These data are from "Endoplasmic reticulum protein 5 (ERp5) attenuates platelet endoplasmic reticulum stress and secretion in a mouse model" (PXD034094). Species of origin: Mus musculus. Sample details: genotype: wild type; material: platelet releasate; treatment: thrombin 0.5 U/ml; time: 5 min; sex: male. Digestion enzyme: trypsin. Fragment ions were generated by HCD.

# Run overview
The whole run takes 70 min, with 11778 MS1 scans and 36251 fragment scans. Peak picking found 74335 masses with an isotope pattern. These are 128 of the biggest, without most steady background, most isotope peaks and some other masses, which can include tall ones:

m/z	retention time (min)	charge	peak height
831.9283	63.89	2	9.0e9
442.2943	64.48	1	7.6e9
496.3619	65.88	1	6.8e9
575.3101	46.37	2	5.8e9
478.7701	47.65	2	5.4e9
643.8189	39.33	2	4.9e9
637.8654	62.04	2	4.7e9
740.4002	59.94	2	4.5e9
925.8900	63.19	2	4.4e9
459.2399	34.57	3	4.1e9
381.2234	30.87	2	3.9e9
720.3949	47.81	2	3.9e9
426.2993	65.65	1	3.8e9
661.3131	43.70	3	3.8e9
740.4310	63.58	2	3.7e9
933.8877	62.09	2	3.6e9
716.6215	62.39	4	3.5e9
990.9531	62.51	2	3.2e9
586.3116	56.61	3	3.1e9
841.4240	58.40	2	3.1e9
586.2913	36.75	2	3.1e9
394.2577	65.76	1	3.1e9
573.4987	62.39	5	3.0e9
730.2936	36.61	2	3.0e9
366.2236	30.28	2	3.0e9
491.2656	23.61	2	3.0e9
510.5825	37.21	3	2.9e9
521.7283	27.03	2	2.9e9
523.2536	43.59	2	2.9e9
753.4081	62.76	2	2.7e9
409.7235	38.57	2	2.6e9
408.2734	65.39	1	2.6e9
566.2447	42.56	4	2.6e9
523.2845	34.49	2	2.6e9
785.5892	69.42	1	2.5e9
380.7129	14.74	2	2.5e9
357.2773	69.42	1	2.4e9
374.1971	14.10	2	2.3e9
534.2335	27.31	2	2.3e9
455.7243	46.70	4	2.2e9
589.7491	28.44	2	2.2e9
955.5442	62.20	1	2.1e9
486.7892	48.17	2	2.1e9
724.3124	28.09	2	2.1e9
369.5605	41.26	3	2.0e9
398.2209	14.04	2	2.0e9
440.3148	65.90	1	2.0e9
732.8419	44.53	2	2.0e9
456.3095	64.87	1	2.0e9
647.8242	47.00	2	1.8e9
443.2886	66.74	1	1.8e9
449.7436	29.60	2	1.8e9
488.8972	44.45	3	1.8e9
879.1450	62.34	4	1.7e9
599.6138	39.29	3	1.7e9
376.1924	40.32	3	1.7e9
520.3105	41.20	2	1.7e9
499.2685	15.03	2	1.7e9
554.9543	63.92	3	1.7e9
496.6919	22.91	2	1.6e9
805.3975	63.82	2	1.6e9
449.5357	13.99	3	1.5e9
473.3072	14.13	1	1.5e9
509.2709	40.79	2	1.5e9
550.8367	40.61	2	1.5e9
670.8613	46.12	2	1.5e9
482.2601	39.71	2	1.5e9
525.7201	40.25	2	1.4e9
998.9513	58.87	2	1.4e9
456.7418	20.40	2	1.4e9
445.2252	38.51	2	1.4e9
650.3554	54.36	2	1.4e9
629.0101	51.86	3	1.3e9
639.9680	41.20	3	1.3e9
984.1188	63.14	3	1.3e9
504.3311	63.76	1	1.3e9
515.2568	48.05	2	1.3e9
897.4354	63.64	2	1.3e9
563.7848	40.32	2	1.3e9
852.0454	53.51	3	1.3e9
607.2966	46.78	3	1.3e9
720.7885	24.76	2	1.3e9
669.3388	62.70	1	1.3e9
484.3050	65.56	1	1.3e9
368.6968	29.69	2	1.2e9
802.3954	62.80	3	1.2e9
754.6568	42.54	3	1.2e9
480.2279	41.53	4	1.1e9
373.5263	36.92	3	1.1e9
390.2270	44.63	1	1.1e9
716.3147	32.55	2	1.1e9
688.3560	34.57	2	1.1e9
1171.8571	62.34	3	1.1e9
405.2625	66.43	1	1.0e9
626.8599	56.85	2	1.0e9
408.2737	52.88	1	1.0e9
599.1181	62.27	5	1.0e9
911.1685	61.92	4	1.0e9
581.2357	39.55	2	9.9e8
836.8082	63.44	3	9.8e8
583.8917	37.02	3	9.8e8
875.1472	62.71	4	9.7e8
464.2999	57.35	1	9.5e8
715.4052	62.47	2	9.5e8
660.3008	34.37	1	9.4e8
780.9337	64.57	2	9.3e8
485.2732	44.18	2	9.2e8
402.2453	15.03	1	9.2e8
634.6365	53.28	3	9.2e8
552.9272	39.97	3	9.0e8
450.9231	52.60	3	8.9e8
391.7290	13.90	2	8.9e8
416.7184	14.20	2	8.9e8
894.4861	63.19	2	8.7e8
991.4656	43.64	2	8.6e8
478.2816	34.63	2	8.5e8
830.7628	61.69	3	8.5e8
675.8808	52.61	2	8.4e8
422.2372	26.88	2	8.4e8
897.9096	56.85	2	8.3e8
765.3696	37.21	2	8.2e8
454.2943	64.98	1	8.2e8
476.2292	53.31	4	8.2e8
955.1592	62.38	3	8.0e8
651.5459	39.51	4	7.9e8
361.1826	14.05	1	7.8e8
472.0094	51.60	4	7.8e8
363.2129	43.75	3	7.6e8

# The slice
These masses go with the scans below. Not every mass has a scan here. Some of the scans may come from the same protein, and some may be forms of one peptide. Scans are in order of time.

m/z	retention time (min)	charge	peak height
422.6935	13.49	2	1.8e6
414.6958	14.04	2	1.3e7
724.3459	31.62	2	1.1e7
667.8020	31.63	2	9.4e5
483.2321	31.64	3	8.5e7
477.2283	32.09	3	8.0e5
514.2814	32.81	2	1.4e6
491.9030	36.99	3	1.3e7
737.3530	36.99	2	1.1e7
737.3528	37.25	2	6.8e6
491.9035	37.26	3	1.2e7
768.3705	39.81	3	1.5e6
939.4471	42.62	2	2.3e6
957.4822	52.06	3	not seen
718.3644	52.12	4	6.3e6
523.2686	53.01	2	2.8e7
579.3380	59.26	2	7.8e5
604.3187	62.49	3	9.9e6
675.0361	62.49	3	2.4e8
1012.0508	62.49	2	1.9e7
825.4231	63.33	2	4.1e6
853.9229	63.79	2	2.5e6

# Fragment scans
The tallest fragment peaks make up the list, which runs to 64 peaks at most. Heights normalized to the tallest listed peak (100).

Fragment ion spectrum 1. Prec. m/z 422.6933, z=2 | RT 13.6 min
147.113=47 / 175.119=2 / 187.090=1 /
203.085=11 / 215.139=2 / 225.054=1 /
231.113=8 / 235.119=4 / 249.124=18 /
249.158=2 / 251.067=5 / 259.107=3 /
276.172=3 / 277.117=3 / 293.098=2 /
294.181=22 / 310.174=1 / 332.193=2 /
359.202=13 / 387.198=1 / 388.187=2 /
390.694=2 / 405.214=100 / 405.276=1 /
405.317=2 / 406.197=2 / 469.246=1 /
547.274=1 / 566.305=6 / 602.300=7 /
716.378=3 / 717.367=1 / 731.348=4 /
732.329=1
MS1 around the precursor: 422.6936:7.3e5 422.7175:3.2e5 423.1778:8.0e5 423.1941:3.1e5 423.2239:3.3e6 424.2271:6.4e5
Peptide: M(+15.99)MPHANK - fair, 80% or MM(+15.99)PHANK - speculative, 20%
From: Apolipoprotein A-IV (Apoa4, P06728)
What each peak is, assuming the first: 147.113 [y1], 566.305 [y5], 332.193 [y3], 390.694 [precursor-CH4SO²⁺], 469.246 [y4]

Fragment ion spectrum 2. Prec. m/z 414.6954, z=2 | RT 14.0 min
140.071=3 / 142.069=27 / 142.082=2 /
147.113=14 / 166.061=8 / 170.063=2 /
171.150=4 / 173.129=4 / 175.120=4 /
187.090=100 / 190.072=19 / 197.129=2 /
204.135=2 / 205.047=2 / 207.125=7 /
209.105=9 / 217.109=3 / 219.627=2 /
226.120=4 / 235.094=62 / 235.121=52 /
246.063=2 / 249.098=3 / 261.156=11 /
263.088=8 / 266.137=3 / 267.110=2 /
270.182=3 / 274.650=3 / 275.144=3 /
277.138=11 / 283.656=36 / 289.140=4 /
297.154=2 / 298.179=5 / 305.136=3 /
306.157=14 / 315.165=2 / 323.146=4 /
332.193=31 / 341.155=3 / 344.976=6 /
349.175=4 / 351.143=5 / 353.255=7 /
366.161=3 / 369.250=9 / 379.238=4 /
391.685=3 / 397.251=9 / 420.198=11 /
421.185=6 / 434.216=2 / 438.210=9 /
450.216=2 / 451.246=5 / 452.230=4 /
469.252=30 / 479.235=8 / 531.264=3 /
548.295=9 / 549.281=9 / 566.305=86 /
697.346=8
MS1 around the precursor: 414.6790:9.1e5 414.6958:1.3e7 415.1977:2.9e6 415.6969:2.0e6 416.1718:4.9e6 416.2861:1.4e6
Peptide: MMPHANK - firm, 99%
From: Apolipoprotein A-IV (Apoa4, P06728)
What each peak is: 566.305 [y5], 235.094 [a2], 235.121 [PH internal], 283.656 [y5²⁺], 332.193 [y3], 469.252 [y4], 147.113 [y1], 306.157 [PHA internal], 261.156 [y2], 420.198 [PHAN internal], 549.281 [y5-NH3], 209.105 [HA internal], 263.088 [b2], 697.346 [y6], 207.125 [PH-CO internal], 452.230 [y4-NH3], 349.175 [y6²⁺], 323.146 [HAN internal], 366.161 [MPH internal], 275.144 [y5-NH3²⁺], 315.165 [y3-NH3]

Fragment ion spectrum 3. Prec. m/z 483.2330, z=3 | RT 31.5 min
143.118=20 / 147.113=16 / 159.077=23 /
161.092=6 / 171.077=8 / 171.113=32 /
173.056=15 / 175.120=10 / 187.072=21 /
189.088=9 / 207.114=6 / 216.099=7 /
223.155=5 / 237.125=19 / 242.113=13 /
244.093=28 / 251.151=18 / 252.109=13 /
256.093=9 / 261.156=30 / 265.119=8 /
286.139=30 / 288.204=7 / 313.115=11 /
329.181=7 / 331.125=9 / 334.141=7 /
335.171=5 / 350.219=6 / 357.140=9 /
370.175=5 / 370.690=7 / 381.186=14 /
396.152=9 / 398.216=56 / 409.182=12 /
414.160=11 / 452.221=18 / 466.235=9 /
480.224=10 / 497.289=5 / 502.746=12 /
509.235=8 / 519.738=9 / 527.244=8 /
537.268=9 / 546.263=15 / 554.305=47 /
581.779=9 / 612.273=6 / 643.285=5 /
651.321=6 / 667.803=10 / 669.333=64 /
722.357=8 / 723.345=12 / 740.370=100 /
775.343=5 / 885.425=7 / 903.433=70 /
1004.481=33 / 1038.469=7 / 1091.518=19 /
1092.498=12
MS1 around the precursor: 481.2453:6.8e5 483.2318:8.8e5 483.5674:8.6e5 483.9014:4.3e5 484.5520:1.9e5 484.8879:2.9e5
Peptide: LGDASTYADGVHNK - firm, 99%
From: Apolipoprotein A-IV (Apoa4, P06728)
What each peak is: 740.370 [y7], 903.433 [y8], 669.333 [y6], 398.216 [y3], 554.305 [y5], 1004.481 [y9], 171.113 [b2], 261.156 [y2], 286.139 [b3], 244.093 [GDA internal], 159.077 [AS internal], 187.072 [DA internal], 143.118 [a2], 1091.518 [y10], 237.125 [TY-CO internal], 452.221 [y8²⁺], 147.113 [y1], 173.056 [GD internal], 546.263 [y10²⁺], 381.186 [y3-NH3], 252.109 [HN internal], 723.345 [y7-NH3], 502.746 [y9²⁺], 409.182 [DGVH internal], 667.803 [y13²⁺], 331.125 [GDAS internal], 581.779 [y11²⁺], 189.088 [ST internal], 171.077 [ST-H2O internal], 527.244 [b6-H2O], 265.119 [TY internal], 722.357 [y7-H2O], 370.690 [y7²⁺], 885.425 [y8-H2O], 651.321 [y6-H2O], 161.092 [ST-CO internal], 497.289 [y4], 335.171 [y6²⁺]

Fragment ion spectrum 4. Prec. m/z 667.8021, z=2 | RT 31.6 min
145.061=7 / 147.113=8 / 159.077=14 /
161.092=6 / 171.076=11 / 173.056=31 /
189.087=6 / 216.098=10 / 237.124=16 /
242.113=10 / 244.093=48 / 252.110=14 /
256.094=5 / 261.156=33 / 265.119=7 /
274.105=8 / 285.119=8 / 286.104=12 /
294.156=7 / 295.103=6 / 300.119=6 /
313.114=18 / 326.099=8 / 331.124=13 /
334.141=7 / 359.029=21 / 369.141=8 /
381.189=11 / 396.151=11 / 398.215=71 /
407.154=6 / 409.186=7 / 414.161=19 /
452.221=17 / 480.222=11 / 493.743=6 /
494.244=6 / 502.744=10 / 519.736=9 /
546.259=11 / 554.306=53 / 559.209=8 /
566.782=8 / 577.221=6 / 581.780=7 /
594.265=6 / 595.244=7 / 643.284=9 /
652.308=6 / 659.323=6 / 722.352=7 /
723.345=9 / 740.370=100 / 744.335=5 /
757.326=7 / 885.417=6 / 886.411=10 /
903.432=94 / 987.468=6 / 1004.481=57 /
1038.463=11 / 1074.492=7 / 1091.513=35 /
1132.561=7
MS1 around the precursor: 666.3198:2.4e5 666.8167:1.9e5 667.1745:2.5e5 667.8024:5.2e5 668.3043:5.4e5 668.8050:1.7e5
Relative to scan 3, the neutral mass is about 113.09 Da lighter. The two peak together, so the shorter may have broken off the longer in the ion source. The peaks in common include scan 3's y7, y8, y8²⁺, y9, y9²⁺, y10, y10²⁺ and y11²⁺. Shifted by that mass: scan 3's b3 to 173.056 (b2 here).
Peptide: GDASTYADGVHNK - firm, 99%
From: Apolipoprotein A-IV (Apoa4, P06728)
What each peak is: 740.370 [y7], 903.432 [y8], 398.215 [y3], 1004.481 [y9], 554.306 [y5], 244.093 [b3], 1091.513 [y10], 261.156 [y2], 173.056 [b2], 414.161 [b5-H2O], 313.114 [b4-H2O], 452.221 [y8²⁺], 237.124 [TY-CO internal], 159.077 [AS internal], 252.110 [HN internal], 331.124 [b4], 381.189 [y3-NH3], 171.076 [ST-H2O internal], 546.259 [y10²⁺], 502.744 [y9²⁺], 216.098 [a3], 886.411 [y8-NH3], 723.345 [y7-NH3], 147.113 [y1], 274.105 [DAS internal], 145.061 [a2], 1074.492 [y10-NH3], 294.156 [GVH internal], 409.186 [DGVH internal], 581.780 [y11²⁺], 265.119 [TY internal], 577.221 [b6-H2O], 189.087 [ST internal], 407.154 [YADG internal], 494.244 [y9-H2O²⁺ isotope], 885.417 [y8-H2O], 652.308 [y6-NH3], 161.092 [ST-CO internal], 493.743 [y9-H2O²⁺], 256.094 [DAS-H2O internal]

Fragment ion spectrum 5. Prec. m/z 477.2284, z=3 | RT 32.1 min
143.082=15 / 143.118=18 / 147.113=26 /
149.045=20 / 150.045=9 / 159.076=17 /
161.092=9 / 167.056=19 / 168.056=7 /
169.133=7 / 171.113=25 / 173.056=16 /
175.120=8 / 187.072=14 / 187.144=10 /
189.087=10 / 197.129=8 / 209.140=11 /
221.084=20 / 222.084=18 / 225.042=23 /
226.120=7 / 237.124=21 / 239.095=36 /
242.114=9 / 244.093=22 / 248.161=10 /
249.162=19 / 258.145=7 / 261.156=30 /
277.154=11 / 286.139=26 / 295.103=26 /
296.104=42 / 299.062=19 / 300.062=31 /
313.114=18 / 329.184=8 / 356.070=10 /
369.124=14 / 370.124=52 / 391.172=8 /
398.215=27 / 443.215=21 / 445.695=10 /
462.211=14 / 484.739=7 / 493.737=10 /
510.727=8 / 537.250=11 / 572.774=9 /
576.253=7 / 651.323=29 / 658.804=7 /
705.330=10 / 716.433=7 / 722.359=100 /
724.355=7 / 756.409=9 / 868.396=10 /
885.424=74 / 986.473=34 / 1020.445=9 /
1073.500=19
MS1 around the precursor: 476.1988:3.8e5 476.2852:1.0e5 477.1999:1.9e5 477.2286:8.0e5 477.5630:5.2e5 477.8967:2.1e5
Relative to scan 3, the neutral mass is about 18.01 Da lighter. Shared peaks include that scan's b2, b3, y1, y2 and y3. Moved by the same mass, divided by the ion's charge: that scan's y6 to 651.323, y7 to 722.359, y8 to 885.424, y8²⁺ to 443.215, y9 to 986.473.
Peptide: LGDASTYAD(-18.01)GVHNK - good, 85%
From: Apolipoprotein A-IV (Apoa4, P06728)
What each peak is: 722.359 [y7], 885.424 [y8], 986.473 [y9], 261.156 [y2], 651.323 [y6], 398.215 [y3], 147.113 [y1], 286.139 [b3], 171.113 [b2], 244.093 [GDA internal], 443.215 [y8²⁺], 1073.500 [y10], 143.118 [a2], 159.076 [AS internal], 173.056 [GD internal], 187.072 [DA internal], 537.250 [y10²⁺], 189.087 [ST internal], 705.330 [y7-NH3], 493.737 [y9²⁺], 868.396 [y8-NH3], 161.092 [ST-CO internal], 572.774 [y11²⁺], 391.172 [D(-18.01)GVH internal], 576.253 [b12-H2O²⁺], 484.739 [y9-H2O²⁺], 258.145 [a3], 658.804 [y13²⁺]

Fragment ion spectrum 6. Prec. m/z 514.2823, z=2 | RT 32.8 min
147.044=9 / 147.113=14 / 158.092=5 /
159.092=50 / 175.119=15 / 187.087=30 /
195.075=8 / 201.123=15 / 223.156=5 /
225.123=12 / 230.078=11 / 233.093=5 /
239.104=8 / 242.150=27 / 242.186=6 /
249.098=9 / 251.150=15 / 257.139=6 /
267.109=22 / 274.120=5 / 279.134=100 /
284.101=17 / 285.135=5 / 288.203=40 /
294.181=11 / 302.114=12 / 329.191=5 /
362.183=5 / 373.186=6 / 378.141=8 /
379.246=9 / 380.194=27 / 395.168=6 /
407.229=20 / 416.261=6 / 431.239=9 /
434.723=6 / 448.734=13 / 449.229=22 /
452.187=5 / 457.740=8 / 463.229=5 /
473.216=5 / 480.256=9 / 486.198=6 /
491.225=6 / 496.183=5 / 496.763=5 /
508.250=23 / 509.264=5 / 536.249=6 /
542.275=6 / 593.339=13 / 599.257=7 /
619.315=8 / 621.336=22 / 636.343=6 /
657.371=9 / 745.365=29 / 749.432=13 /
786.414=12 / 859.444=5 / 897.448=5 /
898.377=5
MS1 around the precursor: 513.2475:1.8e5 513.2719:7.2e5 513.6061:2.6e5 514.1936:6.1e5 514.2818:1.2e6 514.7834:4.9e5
Peptide: LQEHLKPY - firm, 99%
From: Apolipoprotein A-IV (Apoa4, P06728)
What each peak is: 279.134 [y2], 380.194 [EHL internal], 242.150 [b2], 508.250 [b4], 621.336 [b5], 449.229 [y7-NH3²⁺], 407.229 [y3], 448.734 [y7-H2O²⁺], 593.339 [a5], 749.432 [b6], 786.414 [y6], 225.123 [b2-NH3], 379.246 [HLK internal], 480.256 [a4], 657.371 [y5], 457.740 [y7²⁺], 395.168 [QEH internal], 491.225 [b4-NH3], 362.183 [EHL-H2O internal], 897.448 [y7-NH3], 329.191 [y5²⁺]

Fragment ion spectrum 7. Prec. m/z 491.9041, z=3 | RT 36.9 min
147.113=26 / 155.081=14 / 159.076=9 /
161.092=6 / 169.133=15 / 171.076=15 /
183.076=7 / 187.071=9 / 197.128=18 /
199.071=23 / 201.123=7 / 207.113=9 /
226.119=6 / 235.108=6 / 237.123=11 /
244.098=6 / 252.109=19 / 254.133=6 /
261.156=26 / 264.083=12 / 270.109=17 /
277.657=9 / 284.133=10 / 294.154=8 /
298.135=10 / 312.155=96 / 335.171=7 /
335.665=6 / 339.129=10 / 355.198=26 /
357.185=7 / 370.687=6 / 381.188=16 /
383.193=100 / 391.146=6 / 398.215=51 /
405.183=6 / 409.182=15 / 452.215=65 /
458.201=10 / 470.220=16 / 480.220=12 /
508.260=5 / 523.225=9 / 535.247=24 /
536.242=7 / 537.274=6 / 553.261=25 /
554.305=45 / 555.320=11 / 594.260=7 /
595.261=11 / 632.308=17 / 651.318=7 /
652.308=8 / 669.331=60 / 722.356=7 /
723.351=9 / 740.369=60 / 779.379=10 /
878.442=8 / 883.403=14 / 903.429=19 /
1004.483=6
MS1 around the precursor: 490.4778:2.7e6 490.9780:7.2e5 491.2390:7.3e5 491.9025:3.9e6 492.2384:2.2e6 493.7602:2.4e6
Against scan 3, this peptide measures about 26.01 Da heavier. The peaks in common include scan 3's y5, y6, y6²⁺, y7, y7²⁺, y8, y8²⁺ and y9. Shifted by that mass: that scan's b2 to 197.128, b3 to 312.155.
Peptide: (+26.02)-LGDASTYADGVHNK - good, 90%
From: Apolipoprotein A-IV (Apoa4, P06728)
What each peak is: 383.193 [b4], 312.155 [b3], 452.215 [y8²⁺], 740.369 [y7], 669.331 [y6], 398.215 [y3], 554.305 [y5], 355.198 [a4], 261.156 [y2], 147.113 [y1], 553.261 [b6-H2O], 903.429 [y8], 252.109 [HN internal], 197.128 [b2], 470.220 [b5], 381.188 [y3-NH3], 409.182 [DGVH internal], 169.133 [a2], 207.113 [YA-CO internal], 187.071 [DA internal], 159.076 [AS internal], 277.657 [y5²⁺], 652.308 [y6-NH3], 294.154 [GVH internal], 335.171 [y6²⁺], 651.318 [y6-H2O], 722.356 [y7-H2O], 235.108 [YA internal], 1004.483 [y9], 370.687 [y7²⁺], 537.274 [y5-NH3]

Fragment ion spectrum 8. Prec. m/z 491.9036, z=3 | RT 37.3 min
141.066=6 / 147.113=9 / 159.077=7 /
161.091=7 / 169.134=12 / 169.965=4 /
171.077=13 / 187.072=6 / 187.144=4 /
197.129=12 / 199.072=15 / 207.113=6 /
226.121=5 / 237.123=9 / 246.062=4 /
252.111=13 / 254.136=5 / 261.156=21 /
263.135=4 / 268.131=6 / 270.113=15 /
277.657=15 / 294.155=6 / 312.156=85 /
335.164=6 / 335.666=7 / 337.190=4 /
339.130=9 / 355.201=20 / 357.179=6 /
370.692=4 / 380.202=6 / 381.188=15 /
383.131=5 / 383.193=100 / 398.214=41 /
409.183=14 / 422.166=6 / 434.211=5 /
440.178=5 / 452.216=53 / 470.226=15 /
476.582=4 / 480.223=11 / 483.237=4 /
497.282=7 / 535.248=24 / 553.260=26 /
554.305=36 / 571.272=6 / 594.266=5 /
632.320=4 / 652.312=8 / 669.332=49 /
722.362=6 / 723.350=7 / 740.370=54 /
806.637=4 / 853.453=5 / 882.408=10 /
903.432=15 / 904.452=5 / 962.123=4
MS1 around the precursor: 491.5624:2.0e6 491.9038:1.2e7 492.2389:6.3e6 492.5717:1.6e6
Same precursor as scan 7 and at about the same time. Shared peaks include scan 7's y5, y5²⁺, y6, y6²⁺, y7, y7²⁺, y8 and y8²⁺.
Peptide: (+26.02)-LGDASTYADGVHNK - good, 90%
From: Apolipoprotein A-IV (Apoa4, P06728)
What each peak is: 383.193 [b4], 312.156 [b3], 740.370 [y7], 452.216 [y8²⁺], 669.332 [y6], 398.214 [y3], 554.305 [y5], 553.260 [b6-H2O], 261.156 [y2], 355.201 [a4], 381.188 [y3-NH3], 903.432 [y8], 277.657 [y5²⁺], 470.226 [b5], 409.183 [DGVH internal], 252.111 [HN internal], 197.129 [b2], 169.134 [a2], 147.113 [y1], 652.312 [y6-NH3], 497.282 [y4], 723.350 [y7-NH3], 159.077 [AS internal], 571.272 [b6], 294.155 [GVH internal], 187.072 [DA internal], 335.164 [y6²⁺], 722.362 [y7-H2O], 380.202 [y3-H2O], 141.066 [AS-H2O internal], 370.692 [y7²⁺]

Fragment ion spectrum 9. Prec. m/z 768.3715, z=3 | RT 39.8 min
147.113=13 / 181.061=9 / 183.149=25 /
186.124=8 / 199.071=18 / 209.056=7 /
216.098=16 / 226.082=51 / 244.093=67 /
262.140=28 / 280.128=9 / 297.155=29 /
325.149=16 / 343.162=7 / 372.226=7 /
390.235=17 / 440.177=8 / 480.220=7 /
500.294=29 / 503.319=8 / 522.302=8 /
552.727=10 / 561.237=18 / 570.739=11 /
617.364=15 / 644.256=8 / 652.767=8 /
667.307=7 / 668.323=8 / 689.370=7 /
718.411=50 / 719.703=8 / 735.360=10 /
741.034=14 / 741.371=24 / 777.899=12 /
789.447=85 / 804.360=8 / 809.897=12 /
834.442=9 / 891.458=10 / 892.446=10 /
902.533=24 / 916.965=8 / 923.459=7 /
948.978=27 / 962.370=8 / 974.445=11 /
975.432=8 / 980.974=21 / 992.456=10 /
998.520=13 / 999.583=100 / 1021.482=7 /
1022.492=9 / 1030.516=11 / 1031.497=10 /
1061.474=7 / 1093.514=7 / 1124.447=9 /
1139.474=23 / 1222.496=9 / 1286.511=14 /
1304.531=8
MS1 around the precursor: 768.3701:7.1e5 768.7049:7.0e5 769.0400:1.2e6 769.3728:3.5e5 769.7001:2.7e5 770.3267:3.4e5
Peptide: ENVDNLHTSM(+15.99)M(+15.99)PLATNLKDK - firm, 99%
From: Apolipoprotein A-IV (Apoa4, P06728)
What each peak is: 999.583 [y9], 789.447 [y7], 244.093 [b2], 226.082 [b2-H2O], 718.411 [y6], 500.294 [y9²⁺], 262.140 [y2], 948.978 [y17-CH4SO²⁺], 741.371 [y13²⁺], 902.533 [y8], 1139.474 [b10-H2O], 980.974 [y17²⁺], 390.235 [y3], 325.149 [b3-H2O], 216.098 [a2], 617.364 [y5], 1286.511 [b11-H2O], 147.113 [y1], 809.897 [y14²⁺], 777.899 [y14-CH4SO²⁺], 1030.516 [y18²⁺], 570.739 [b10-NH3²⁺], 891.458 [y16-CH4SO²⁺], 503.319 [y4], 1304.531 [b11], 644.256 [b11-NH3²⁺], 440.177 [b4-H2O], 804.360 [b7-H2O], 652.767 [b11²⁺], 343.162 [b3], 1021.482 [b18²⁺], 372.226 [y3-H2O], 667.307 [b6-H2O], 923.459 [y16²⁺], 480.220 [DNLH internal]

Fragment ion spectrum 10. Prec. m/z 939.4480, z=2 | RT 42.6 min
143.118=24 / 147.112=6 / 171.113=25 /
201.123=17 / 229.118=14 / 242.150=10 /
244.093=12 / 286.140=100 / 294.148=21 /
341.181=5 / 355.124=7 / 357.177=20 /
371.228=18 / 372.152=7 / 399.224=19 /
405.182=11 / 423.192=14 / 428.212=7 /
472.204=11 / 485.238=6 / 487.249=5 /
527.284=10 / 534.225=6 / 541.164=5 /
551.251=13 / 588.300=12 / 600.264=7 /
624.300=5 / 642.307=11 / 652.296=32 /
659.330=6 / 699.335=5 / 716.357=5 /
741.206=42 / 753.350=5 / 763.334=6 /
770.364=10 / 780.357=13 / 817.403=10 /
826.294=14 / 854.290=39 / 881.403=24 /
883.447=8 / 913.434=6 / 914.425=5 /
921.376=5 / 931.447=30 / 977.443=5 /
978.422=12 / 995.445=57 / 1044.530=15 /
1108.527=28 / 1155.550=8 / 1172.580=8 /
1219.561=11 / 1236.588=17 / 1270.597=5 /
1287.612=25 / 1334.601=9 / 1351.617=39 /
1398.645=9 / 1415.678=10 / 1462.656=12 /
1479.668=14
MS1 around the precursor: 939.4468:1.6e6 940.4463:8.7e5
Peptide: AVDLQDQINTQTQEM(+15.99)K - firm, 99%
From: Apolipoprotein A-IV (Apoa4, P06728)
What each peak is: 286.140 [b3], 995.445 [y8], 1351.617 [y11], 652.296 [y5], 931.447 [y8-CH4SO], 1108.527 [y9], 1287.612 [y11-CH4SO], 171.113 [b2], 881.403 [y7], 143.118 [a2], 294.148 [y2], 357.177 [DLQ internal], 399.224 [b4], 371.228 [a4], 201.123 [DL-CO internal], 1236.588 [y10], 1044.530 [y9-CH4SO], 423.192 [y3], 1479.668 [y12], 229.118 [DL internal], 551.251 [y4], 780.357 [y6], 978.422 [y8-NH3], 244.093 [QD internal], 588.300 [y5-CH4SO], 1462.656 [y12-NH3], 1219.561 [y10-NH3], 472.204 [DLQD internal], 405.182 [y3-H2O], 642.307 [b6], 1415.678 [y12-CH4SO], 817.403 [y7-CH4SO], 527.284 [b5], 770.364 [b7], 242.150 [LQ internal], 1334.601 [y11-NH3], 883.447 [b8], 372.152 [QDQ internal], 763.334 [y6-NH3], 534.225 [y4-NH3], 147.112 [y1], 485.238 [LQDQ internal], 716.357 [y6-CH4SO], 977.443 [y8-H2O], 624.300 [b6-H2O], 487.249 [y4-CH4SO]

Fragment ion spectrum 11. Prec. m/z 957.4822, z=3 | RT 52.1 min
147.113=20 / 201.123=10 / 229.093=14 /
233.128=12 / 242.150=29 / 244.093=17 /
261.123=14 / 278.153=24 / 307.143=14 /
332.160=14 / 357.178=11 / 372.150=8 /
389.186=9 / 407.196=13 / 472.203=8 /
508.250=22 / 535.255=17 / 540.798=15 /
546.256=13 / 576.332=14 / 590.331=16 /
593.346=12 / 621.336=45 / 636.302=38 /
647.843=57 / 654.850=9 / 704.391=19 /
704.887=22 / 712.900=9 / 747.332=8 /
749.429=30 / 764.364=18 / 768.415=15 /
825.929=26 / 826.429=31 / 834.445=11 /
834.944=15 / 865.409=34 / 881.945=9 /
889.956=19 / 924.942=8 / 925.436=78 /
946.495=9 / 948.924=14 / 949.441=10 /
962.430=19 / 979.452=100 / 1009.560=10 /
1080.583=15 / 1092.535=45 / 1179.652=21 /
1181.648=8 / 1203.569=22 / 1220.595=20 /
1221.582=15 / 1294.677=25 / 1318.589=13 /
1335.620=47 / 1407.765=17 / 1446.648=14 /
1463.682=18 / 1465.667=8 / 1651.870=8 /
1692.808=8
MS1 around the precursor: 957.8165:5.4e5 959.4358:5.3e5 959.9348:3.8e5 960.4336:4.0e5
Against scan 6, this peptide measures about 1842.87 Da heavier. Shared peaks include scan 6's b2, b4, b5 and b6.
Peptide: LQEHLKPYAVDLQDQINTQTQEMK - firm, 99%
From: Apolipoprotein A-IV (Apoa4, P06728)
What each peak is: 979.452 [y8], 647.843 [b11²⁺], 1335.620 [y11], 1092.535 [y9], 621.336 [b5], 636.302 [y5], 865.409 [y7], 826.429 [b14²⁺ isotope], 749.429 [b6], 242.150 [b2], 825.929 [b14²⁺], 1294.677 [b11], 278.153 [y2], 508.250 [b4], 1203.569 [y10-NH3], 704.887 [b12²⁺ isotope], 1179.652 [b10], 147.113 [y1], 1220.595 [y10], 889.956 [b15²⁺], 962.430 [y8-NH3], 704.391 [b12²⁺], 764.364 [y6], 1463.682 [y12], 535.255 [y4], 1407.765 [b12], 244.093 [QD internal], 590.331 [b10²⁺], 1080.583 [b9], 768.415 [b13²⁺], 540.798 [b9²⁺], 1446.648 [y12-NH3], 332.160 [PYA internal], 261.123 [PY internal], 546.256 [PYAVD internal], 1318.589 [y11-NH3], 407.196 [y3], 233.128 [PY-CO internal], 357.178 [DLQ internal], 389.186 [y3-H2O], 946.495 [b16²⁺], 747.332 [y6-NH3], 472.203 [DLQD internal], 372.150 [QDQ internal]

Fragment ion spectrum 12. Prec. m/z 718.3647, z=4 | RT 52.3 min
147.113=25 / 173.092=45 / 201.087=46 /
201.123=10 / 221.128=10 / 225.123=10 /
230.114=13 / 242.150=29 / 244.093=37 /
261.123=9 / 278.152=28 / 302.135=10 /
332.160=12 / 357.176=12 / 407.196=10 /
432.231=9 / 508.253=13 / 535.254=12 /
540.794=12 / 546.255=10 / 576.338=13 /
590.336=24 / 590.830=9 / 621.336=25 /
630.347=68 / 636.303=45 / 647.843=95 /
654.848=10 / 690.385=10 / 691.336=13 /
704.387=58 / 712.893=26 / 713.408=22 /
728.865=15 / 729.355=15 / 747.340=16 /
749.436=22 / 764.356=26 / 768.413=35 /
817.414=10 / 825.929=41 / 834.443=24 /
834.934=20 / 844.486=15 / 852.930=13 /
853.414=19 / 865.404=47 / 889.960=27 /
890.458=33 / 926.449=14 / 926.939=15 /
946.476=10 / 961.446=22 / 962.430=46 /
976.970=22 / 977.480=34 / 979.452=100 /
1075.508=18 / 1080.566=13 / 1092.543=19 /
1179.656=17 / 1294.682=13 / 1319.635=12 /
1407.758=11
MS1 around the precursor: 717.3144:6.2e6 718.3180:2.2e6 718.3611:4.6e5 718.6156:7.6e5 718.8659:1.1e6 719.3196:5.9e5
The same neutral mass as scan 11, at another charge and at about the same time. Recurring here: that scan's y2, y3, y4, y5, y6, y7, y8 and y9.
Peptide: LQEHLKPYAVDLQDQINTQTQEMK - firm, 99%
From: Apolipoprotein A-IV (Apoa4, P06728)
What each peak is: 979.452 [y8], 647.843 [b11²⁺], 704.387 [b12²⁺], 865.404 [y7], 962.430 [y8-NH3], 636.303 [y5], 825.929 [b14²⁺], 244.093 [QD internal], 768.413 [b13²⁺], 890.458 [b15²⁺ isotope], 242.150 [b2], 278.152 [y2], 889.960 [b15²⁺], 764.356 [y6], 621.336 [b5], 147.113 [y1], 590.336 [b10²⁺], 749.436 [b6], 961.446 [y8-H2O], 1092.543 [y9], 1075.508 [y9-NH3], 1179.656 [b10], 747.340 [y6-NH3], 508.253 [b4], 1294.682 [b11], 1080.566 [b9], 230.114 [TQ internal], 535.254 [y4], 540.794 [b9²⁺], 332.160 [PYA internal], 357.176 [DLQ internal], 1407.758 [b12], 225.123 [b2-NH3], 817.414 [b14-NH3²⁺], 407.196 [y3], 546.255 [PYAVD internal], 261.123 [y2-NH3], 432.231 [b11³⁺]

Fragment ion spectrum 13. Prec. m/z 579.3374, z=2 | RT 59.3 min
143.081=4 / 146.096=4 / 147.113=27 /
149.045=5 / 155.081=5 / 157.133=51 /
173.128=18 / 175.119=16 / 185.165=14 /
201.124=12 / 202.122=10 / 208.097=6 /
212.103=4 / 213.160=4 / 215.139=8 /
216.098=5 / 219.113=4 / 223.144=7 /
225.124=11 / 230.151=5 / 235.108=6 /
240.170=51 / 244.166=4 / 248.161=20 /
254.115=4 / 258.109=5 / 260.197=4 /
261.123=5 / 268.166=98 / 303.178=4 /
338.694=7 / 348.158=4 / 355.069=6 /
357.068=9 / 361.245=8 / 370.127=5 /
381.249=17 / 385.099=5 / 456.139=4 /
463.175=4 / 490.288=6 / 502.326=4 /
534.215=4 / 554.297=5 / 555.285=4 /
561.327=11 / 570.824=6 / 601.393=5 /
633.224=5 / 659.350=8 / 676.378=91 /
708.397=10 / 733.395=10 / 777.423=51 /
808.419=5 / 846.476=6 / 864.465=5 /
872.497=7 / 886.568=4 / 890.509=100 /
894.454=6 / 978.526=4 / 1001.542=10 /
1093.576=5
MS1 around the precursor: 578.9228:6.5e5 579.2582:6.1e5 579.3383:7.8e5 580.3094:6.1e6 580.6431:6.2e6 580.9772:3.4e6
Peptide: (+26.02)-LQLTPYIQR - good, 85%
From: Apolipoprotein A-IV (Apoa4, P06728)
What each peak is: 890.509 [y7], 268.166 [b2], 676.378 [y5], 240.170 [a2], 777.423 [y6], 381.249 [b3], 175.119 [y1], 1001.542 [y8-NH3], 659.350 [y5-NH3], 215.139 [LT internal], 338.694 [y5²⁺], 872.497 [y7-H2O], 570.824 [precursor-NH3²⁺], 261.123 [PY internal], 303.178 [y2]

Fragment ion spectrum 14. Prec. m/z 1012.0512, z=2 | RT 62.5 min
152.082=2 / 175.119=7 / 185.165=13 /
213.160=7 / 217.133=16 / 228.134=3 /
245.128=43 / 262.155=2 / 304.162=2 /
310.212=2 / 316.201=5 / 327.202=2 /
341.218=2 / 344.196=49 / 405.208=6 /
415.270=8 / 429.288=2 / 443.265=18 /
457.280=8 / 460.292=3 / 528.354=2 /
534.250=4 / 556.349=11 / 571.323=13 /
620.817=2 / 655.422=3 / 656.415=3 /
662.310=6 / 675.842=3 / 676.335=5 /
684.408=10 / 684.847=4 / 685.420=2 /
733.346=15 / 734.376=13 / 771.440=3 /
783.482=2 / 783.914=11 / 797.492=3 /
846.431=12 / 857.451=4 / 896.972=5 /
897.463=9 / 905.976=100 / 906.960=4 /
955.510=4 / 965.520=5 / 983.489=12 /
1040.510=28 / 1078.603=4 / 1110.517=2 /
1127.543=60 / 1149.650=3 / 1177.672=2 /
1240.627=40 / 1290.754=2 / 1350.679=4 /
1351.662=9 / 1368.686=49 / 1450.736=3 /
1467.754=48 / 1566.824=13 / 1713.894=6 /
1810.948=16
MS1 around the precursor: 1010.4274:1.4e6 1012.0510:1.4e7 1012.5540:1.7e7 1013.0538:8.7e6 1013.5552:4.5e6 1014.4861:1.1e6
Peptide: LVPFVVQLSGHLAQETER - firm, 99%
From: Apolipoprotein A-IV (Apoa4, P06728)
What each peak is: 905.976 [y16²⁺], 1127.543 [y10], 344.196 [VPF internal], 1368.686 [y12], 1467.754 [y13], 245.128 [PF internal], 1240.627 [y11], 1040.510 [y9], 443.265 [VPFV internal], 1810.948 [y16], 217.133 [PF-CO internal], 733.346 [y6], 185.165 [a2], 1566.824 [y14], 571.323 [PFVVQ internal], 734.376 [y13²⁺], 846.431 [y7], 983.489 [y8], 783.914 [y14²⁺], 556.349 [b5], 684.408 [PFVVQL internal], 1351.662 [y12-NH3], 897.463 [y16-NH3²⁺], 457.280 [b4], 175.119 [y1], 213.160 [b2], 1713.894 [y15], 662.310 [y5], 405.208 [y3], 896.972 [y16-H2O²⁺], 676.335 [y12-NH3²⁺], 534.250 [y4], 684.847 [y12²⁺], 955.510 [y17²⁺], 857.451 [y15²⁺], 1350.679 [y12-H2O], 655.422 [b6], 228.134 [VQ internal], 1450.736 [y13-NH3], 675.842 [y12-H2O²⁺], 528.354 [a5], 327.202 [VVQ internal], 783.482 [b7], 429.288 [a4], 310.212 [b3], 1177.672 [b11], 304.162 [y2], 620.817 [y11²⁺], 1290.754 [b12], 1110.517 [y10-NH3], 341.218 [VQL internal]

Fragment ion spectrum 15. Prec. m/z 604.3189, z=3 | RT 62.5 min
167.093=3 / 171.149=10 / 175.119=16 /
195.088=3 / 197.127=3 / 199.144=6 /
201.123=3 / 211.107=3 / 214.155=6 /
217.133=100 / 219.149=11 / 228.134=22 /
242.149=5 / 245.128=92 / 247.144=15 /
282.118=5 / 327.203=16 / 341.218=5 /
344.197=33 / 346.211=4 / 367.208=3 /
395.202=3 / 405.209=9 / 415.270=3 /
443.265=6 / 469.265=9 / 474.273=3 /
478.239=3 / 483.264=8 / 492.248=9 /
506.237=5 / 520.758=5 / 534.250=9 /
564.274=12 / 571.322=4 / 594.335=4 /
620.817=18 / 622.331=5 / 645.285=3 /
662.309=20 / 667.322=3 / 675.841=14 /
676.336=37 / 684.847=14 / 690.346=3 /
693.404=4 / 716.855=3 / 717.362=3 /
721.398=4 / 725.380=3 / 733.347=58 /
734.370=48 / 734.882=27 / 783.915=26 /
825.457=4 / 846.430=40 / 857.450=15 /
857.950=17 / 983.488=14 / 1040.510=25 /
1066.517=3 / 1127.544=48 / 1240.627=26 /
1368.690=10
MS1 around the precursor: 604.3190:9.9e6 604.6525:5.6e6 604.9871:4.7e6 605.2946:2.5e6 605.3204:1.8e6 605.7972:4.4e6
Compared with scan 14, the neutral mass is about 212.15 Da lighter. The two peak together, so the shorter may have broken off the longer in the ion source. Shared peaks include scan 14's y9, y10, y11, y11²⁺, y12, y12²⁺, y14²⁺ and y15²⁺. Moved by the same mass: that scan's b4 to 245.128 (b2 here), b5 to 344.197 (b3 here), b6 to 443.265 (b4 here), b7 to 571.322 (b5 here).
Peptide: PFVVQLSGHLAQETER - firm, 99%
From: Apolipoprotein A-IV (Apoa4, P06728)
What each peak is: 217.133 [a2], 245.128 [b2], 733.347 [y6], 1127.544 [y10], 846.430 [y7], 676.336 [y12-NH3²⁺], 344.197 [b3], 1240.627 [y11], 783.915 [y14²⁺], 1040.510 [y9], 228.134 [VQ internal], 662.309 [y5], 620.817 [y11²⁺], 857.950 [y15²⁺ isotope], 327.203 [VVQ internal], 175.119 [y1], 857.450 [y15²⁺], 247.144 [FV internal], 684.847 [y12²⁺], 675.841 [y12-H2O²⁺], 983.488 [y8], 564.274 [y10²⁺], 219.149 [FV-CO internal], 1368.690 [y12], 171.149 [VV-CO internal], 405.209 [y3], 492.248 [y8²⁺], 534.250 [y4], 483.264 [b9²⁺], 199.144 [VV internal], 443.265 [b4], 214.155 [QL-CO internal], 282.118 [SGH internal], 242.149 [QL internal], 341.218 [VQL internal], 520.758 [y9²⁺], 346.211 [FVV internal], 571.322 [b5], 645.285 [y5-NH3], 195.088 [GH internal], 395.202 [LSGH internal], 415.270 [a4], 201.123 [LS internal], 474.273 [FVVQ internal], 725.380 [y13-H2O²⁺], 167.093 [GH-CO internal]

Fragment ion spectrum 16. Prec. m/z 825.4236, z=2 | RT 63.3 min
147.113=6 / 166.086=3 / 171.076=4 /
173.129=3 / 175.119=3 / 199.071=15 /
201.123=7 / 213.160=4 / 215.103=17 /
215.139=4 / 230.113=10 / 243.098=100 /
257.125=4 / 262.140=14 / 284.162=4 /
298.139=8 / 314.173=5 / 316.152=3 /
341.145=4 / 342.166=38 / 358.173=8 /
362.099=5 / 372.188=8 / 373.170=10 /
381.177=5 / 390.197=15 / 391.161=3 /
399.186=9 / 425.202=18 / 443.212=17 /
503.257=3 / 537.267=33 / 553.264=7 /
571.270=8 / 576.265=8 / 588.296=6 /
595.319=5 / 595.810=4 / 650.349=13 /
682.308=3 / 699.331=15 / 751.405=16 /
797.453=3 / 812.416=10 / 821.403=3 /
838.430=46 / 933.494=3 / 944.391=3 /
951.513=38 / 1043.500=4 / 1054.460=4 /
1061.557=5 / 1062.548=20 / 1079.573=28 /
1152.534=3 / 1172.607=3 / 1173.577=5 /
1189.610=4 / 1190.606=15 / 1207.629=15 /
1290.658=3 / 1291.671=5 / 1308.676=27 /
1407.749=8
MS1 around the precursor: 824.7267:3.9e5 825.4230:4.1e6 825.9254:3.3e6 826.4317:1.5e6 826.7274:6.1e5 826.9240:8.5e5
Peptide: (+26.02)-TDVTQQLSTLFQDK - good, 85%
From: Apolipoprotein A-IV (Apoa4, P06728)
What each peak is: 243.098 [b2], 838.430 [y7], 951.513 [y8], 342.166 [b3], 537.267 [y4], 1079.573 [y9], 1308.676 [y11], 1062.548 [y9-NH3], 425.202 [b4-H2O], 443.212 [b4], 215.103 [a2], 751.405 [y6], 390.197 [y3], 1207.629 [y10], 1190.606 [y10-NH3], 699.331 [b6], 262.140 [y2], 650.349 [y5], 812.416 [b7], 230.113 [TQ internal], 373.170 [y3-NH3], 571.270 [b5], 358.173 [TQQ internal], 372.188 [y3-H2O], 298.139 [DVT-H2O internal], 1407.749 [y12], 553.264 [b5-H2O], 201.123 [VT internal], 147.113 [y1], 314.173 [a3], 595.319 [y10-H2O²⁺], 1061.557 [y9-H2O], 257.125 [QQ internal], 215.139 [TL internal], 1189.610 [y10-H2O], 595.810 [y10-NH3²⁺], 933.494 [y8-H2O], 391.161 [FQD internal], 682.308 [b6-NH3], 173.129 [VT-CO internal], 316.152 [DVT internal], 821.403 [y7-NH3], 1290.658 [y11-H2O]

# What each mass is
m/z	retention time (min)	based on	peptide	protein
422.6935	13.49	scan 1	M(+15.99)MPHANK (site uncertain)	Apoa4
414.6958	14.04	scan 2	MMPHANK	Apoa4
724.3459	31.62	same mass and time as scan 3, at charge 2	LGDASTYADGVHNK	Apoa4
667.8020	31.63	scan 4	GDASTYADGVHNK	Apoa4
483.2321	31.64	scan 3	LGDASTYADGVHNK	Apoa4
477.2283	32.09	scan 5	LGDASTYAD(-18.01)GVHNK	Apoa4
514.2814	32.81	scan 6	LQEHLKPY	Apoa4
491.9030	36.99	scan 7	(+26.02)-LGDASTYADGVHNK	Apoa4
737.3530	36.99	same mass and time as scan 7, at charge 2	(+26.02)-LGDASTYADGVHNK	Apoa4
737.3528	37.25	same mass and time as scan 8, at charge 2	(+26.02)-LGDASTYADGVHNK	Apoa4
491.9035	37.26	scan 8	(+26.02)-LGDASTYADGVHNK	Apoa4
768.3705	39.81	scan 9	ENVDNLHTSM(+15.99)M(+15.99)PLATNLKDK	Apoa4
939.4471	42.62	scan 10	AVDLQDQINTQTQEM(+15.99)K	Apoa4
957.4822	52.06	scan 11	LQEHLKPYAVDLQDQINTQTQEMK	Apoa4
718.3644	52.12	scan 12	LQEHLKPYAVDLQDQINTQTQEMK	Apoa4
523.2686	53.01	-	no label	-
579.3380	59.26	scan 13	(+26.02)-LQLTPYIQR	Apoa4
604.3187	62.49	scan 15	PFVVQLSGHLAQETER	Apoa4
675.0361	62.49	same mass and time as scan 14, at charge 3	LVPFVVQLSGHLAQETER	Apoa4
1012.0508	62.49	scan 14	LVPFVVQLSGHLAQETER	Apoa4
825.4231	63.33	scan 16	(+26.02)-TDVTQQLSTLFQDK	Apoa4
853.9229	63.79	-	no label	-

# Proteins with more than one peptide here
- Scans 1, 2, 3, 4, 5, 6, 7, 8, 9, 10, 11, 12, 13, 14, 15 and 16: 11 peptides of Apolipoprotein A-IV (Apoa4, P06728). These scans cover residues 52-97, 113-119, 131-163 and 170-189 of its 395 residues.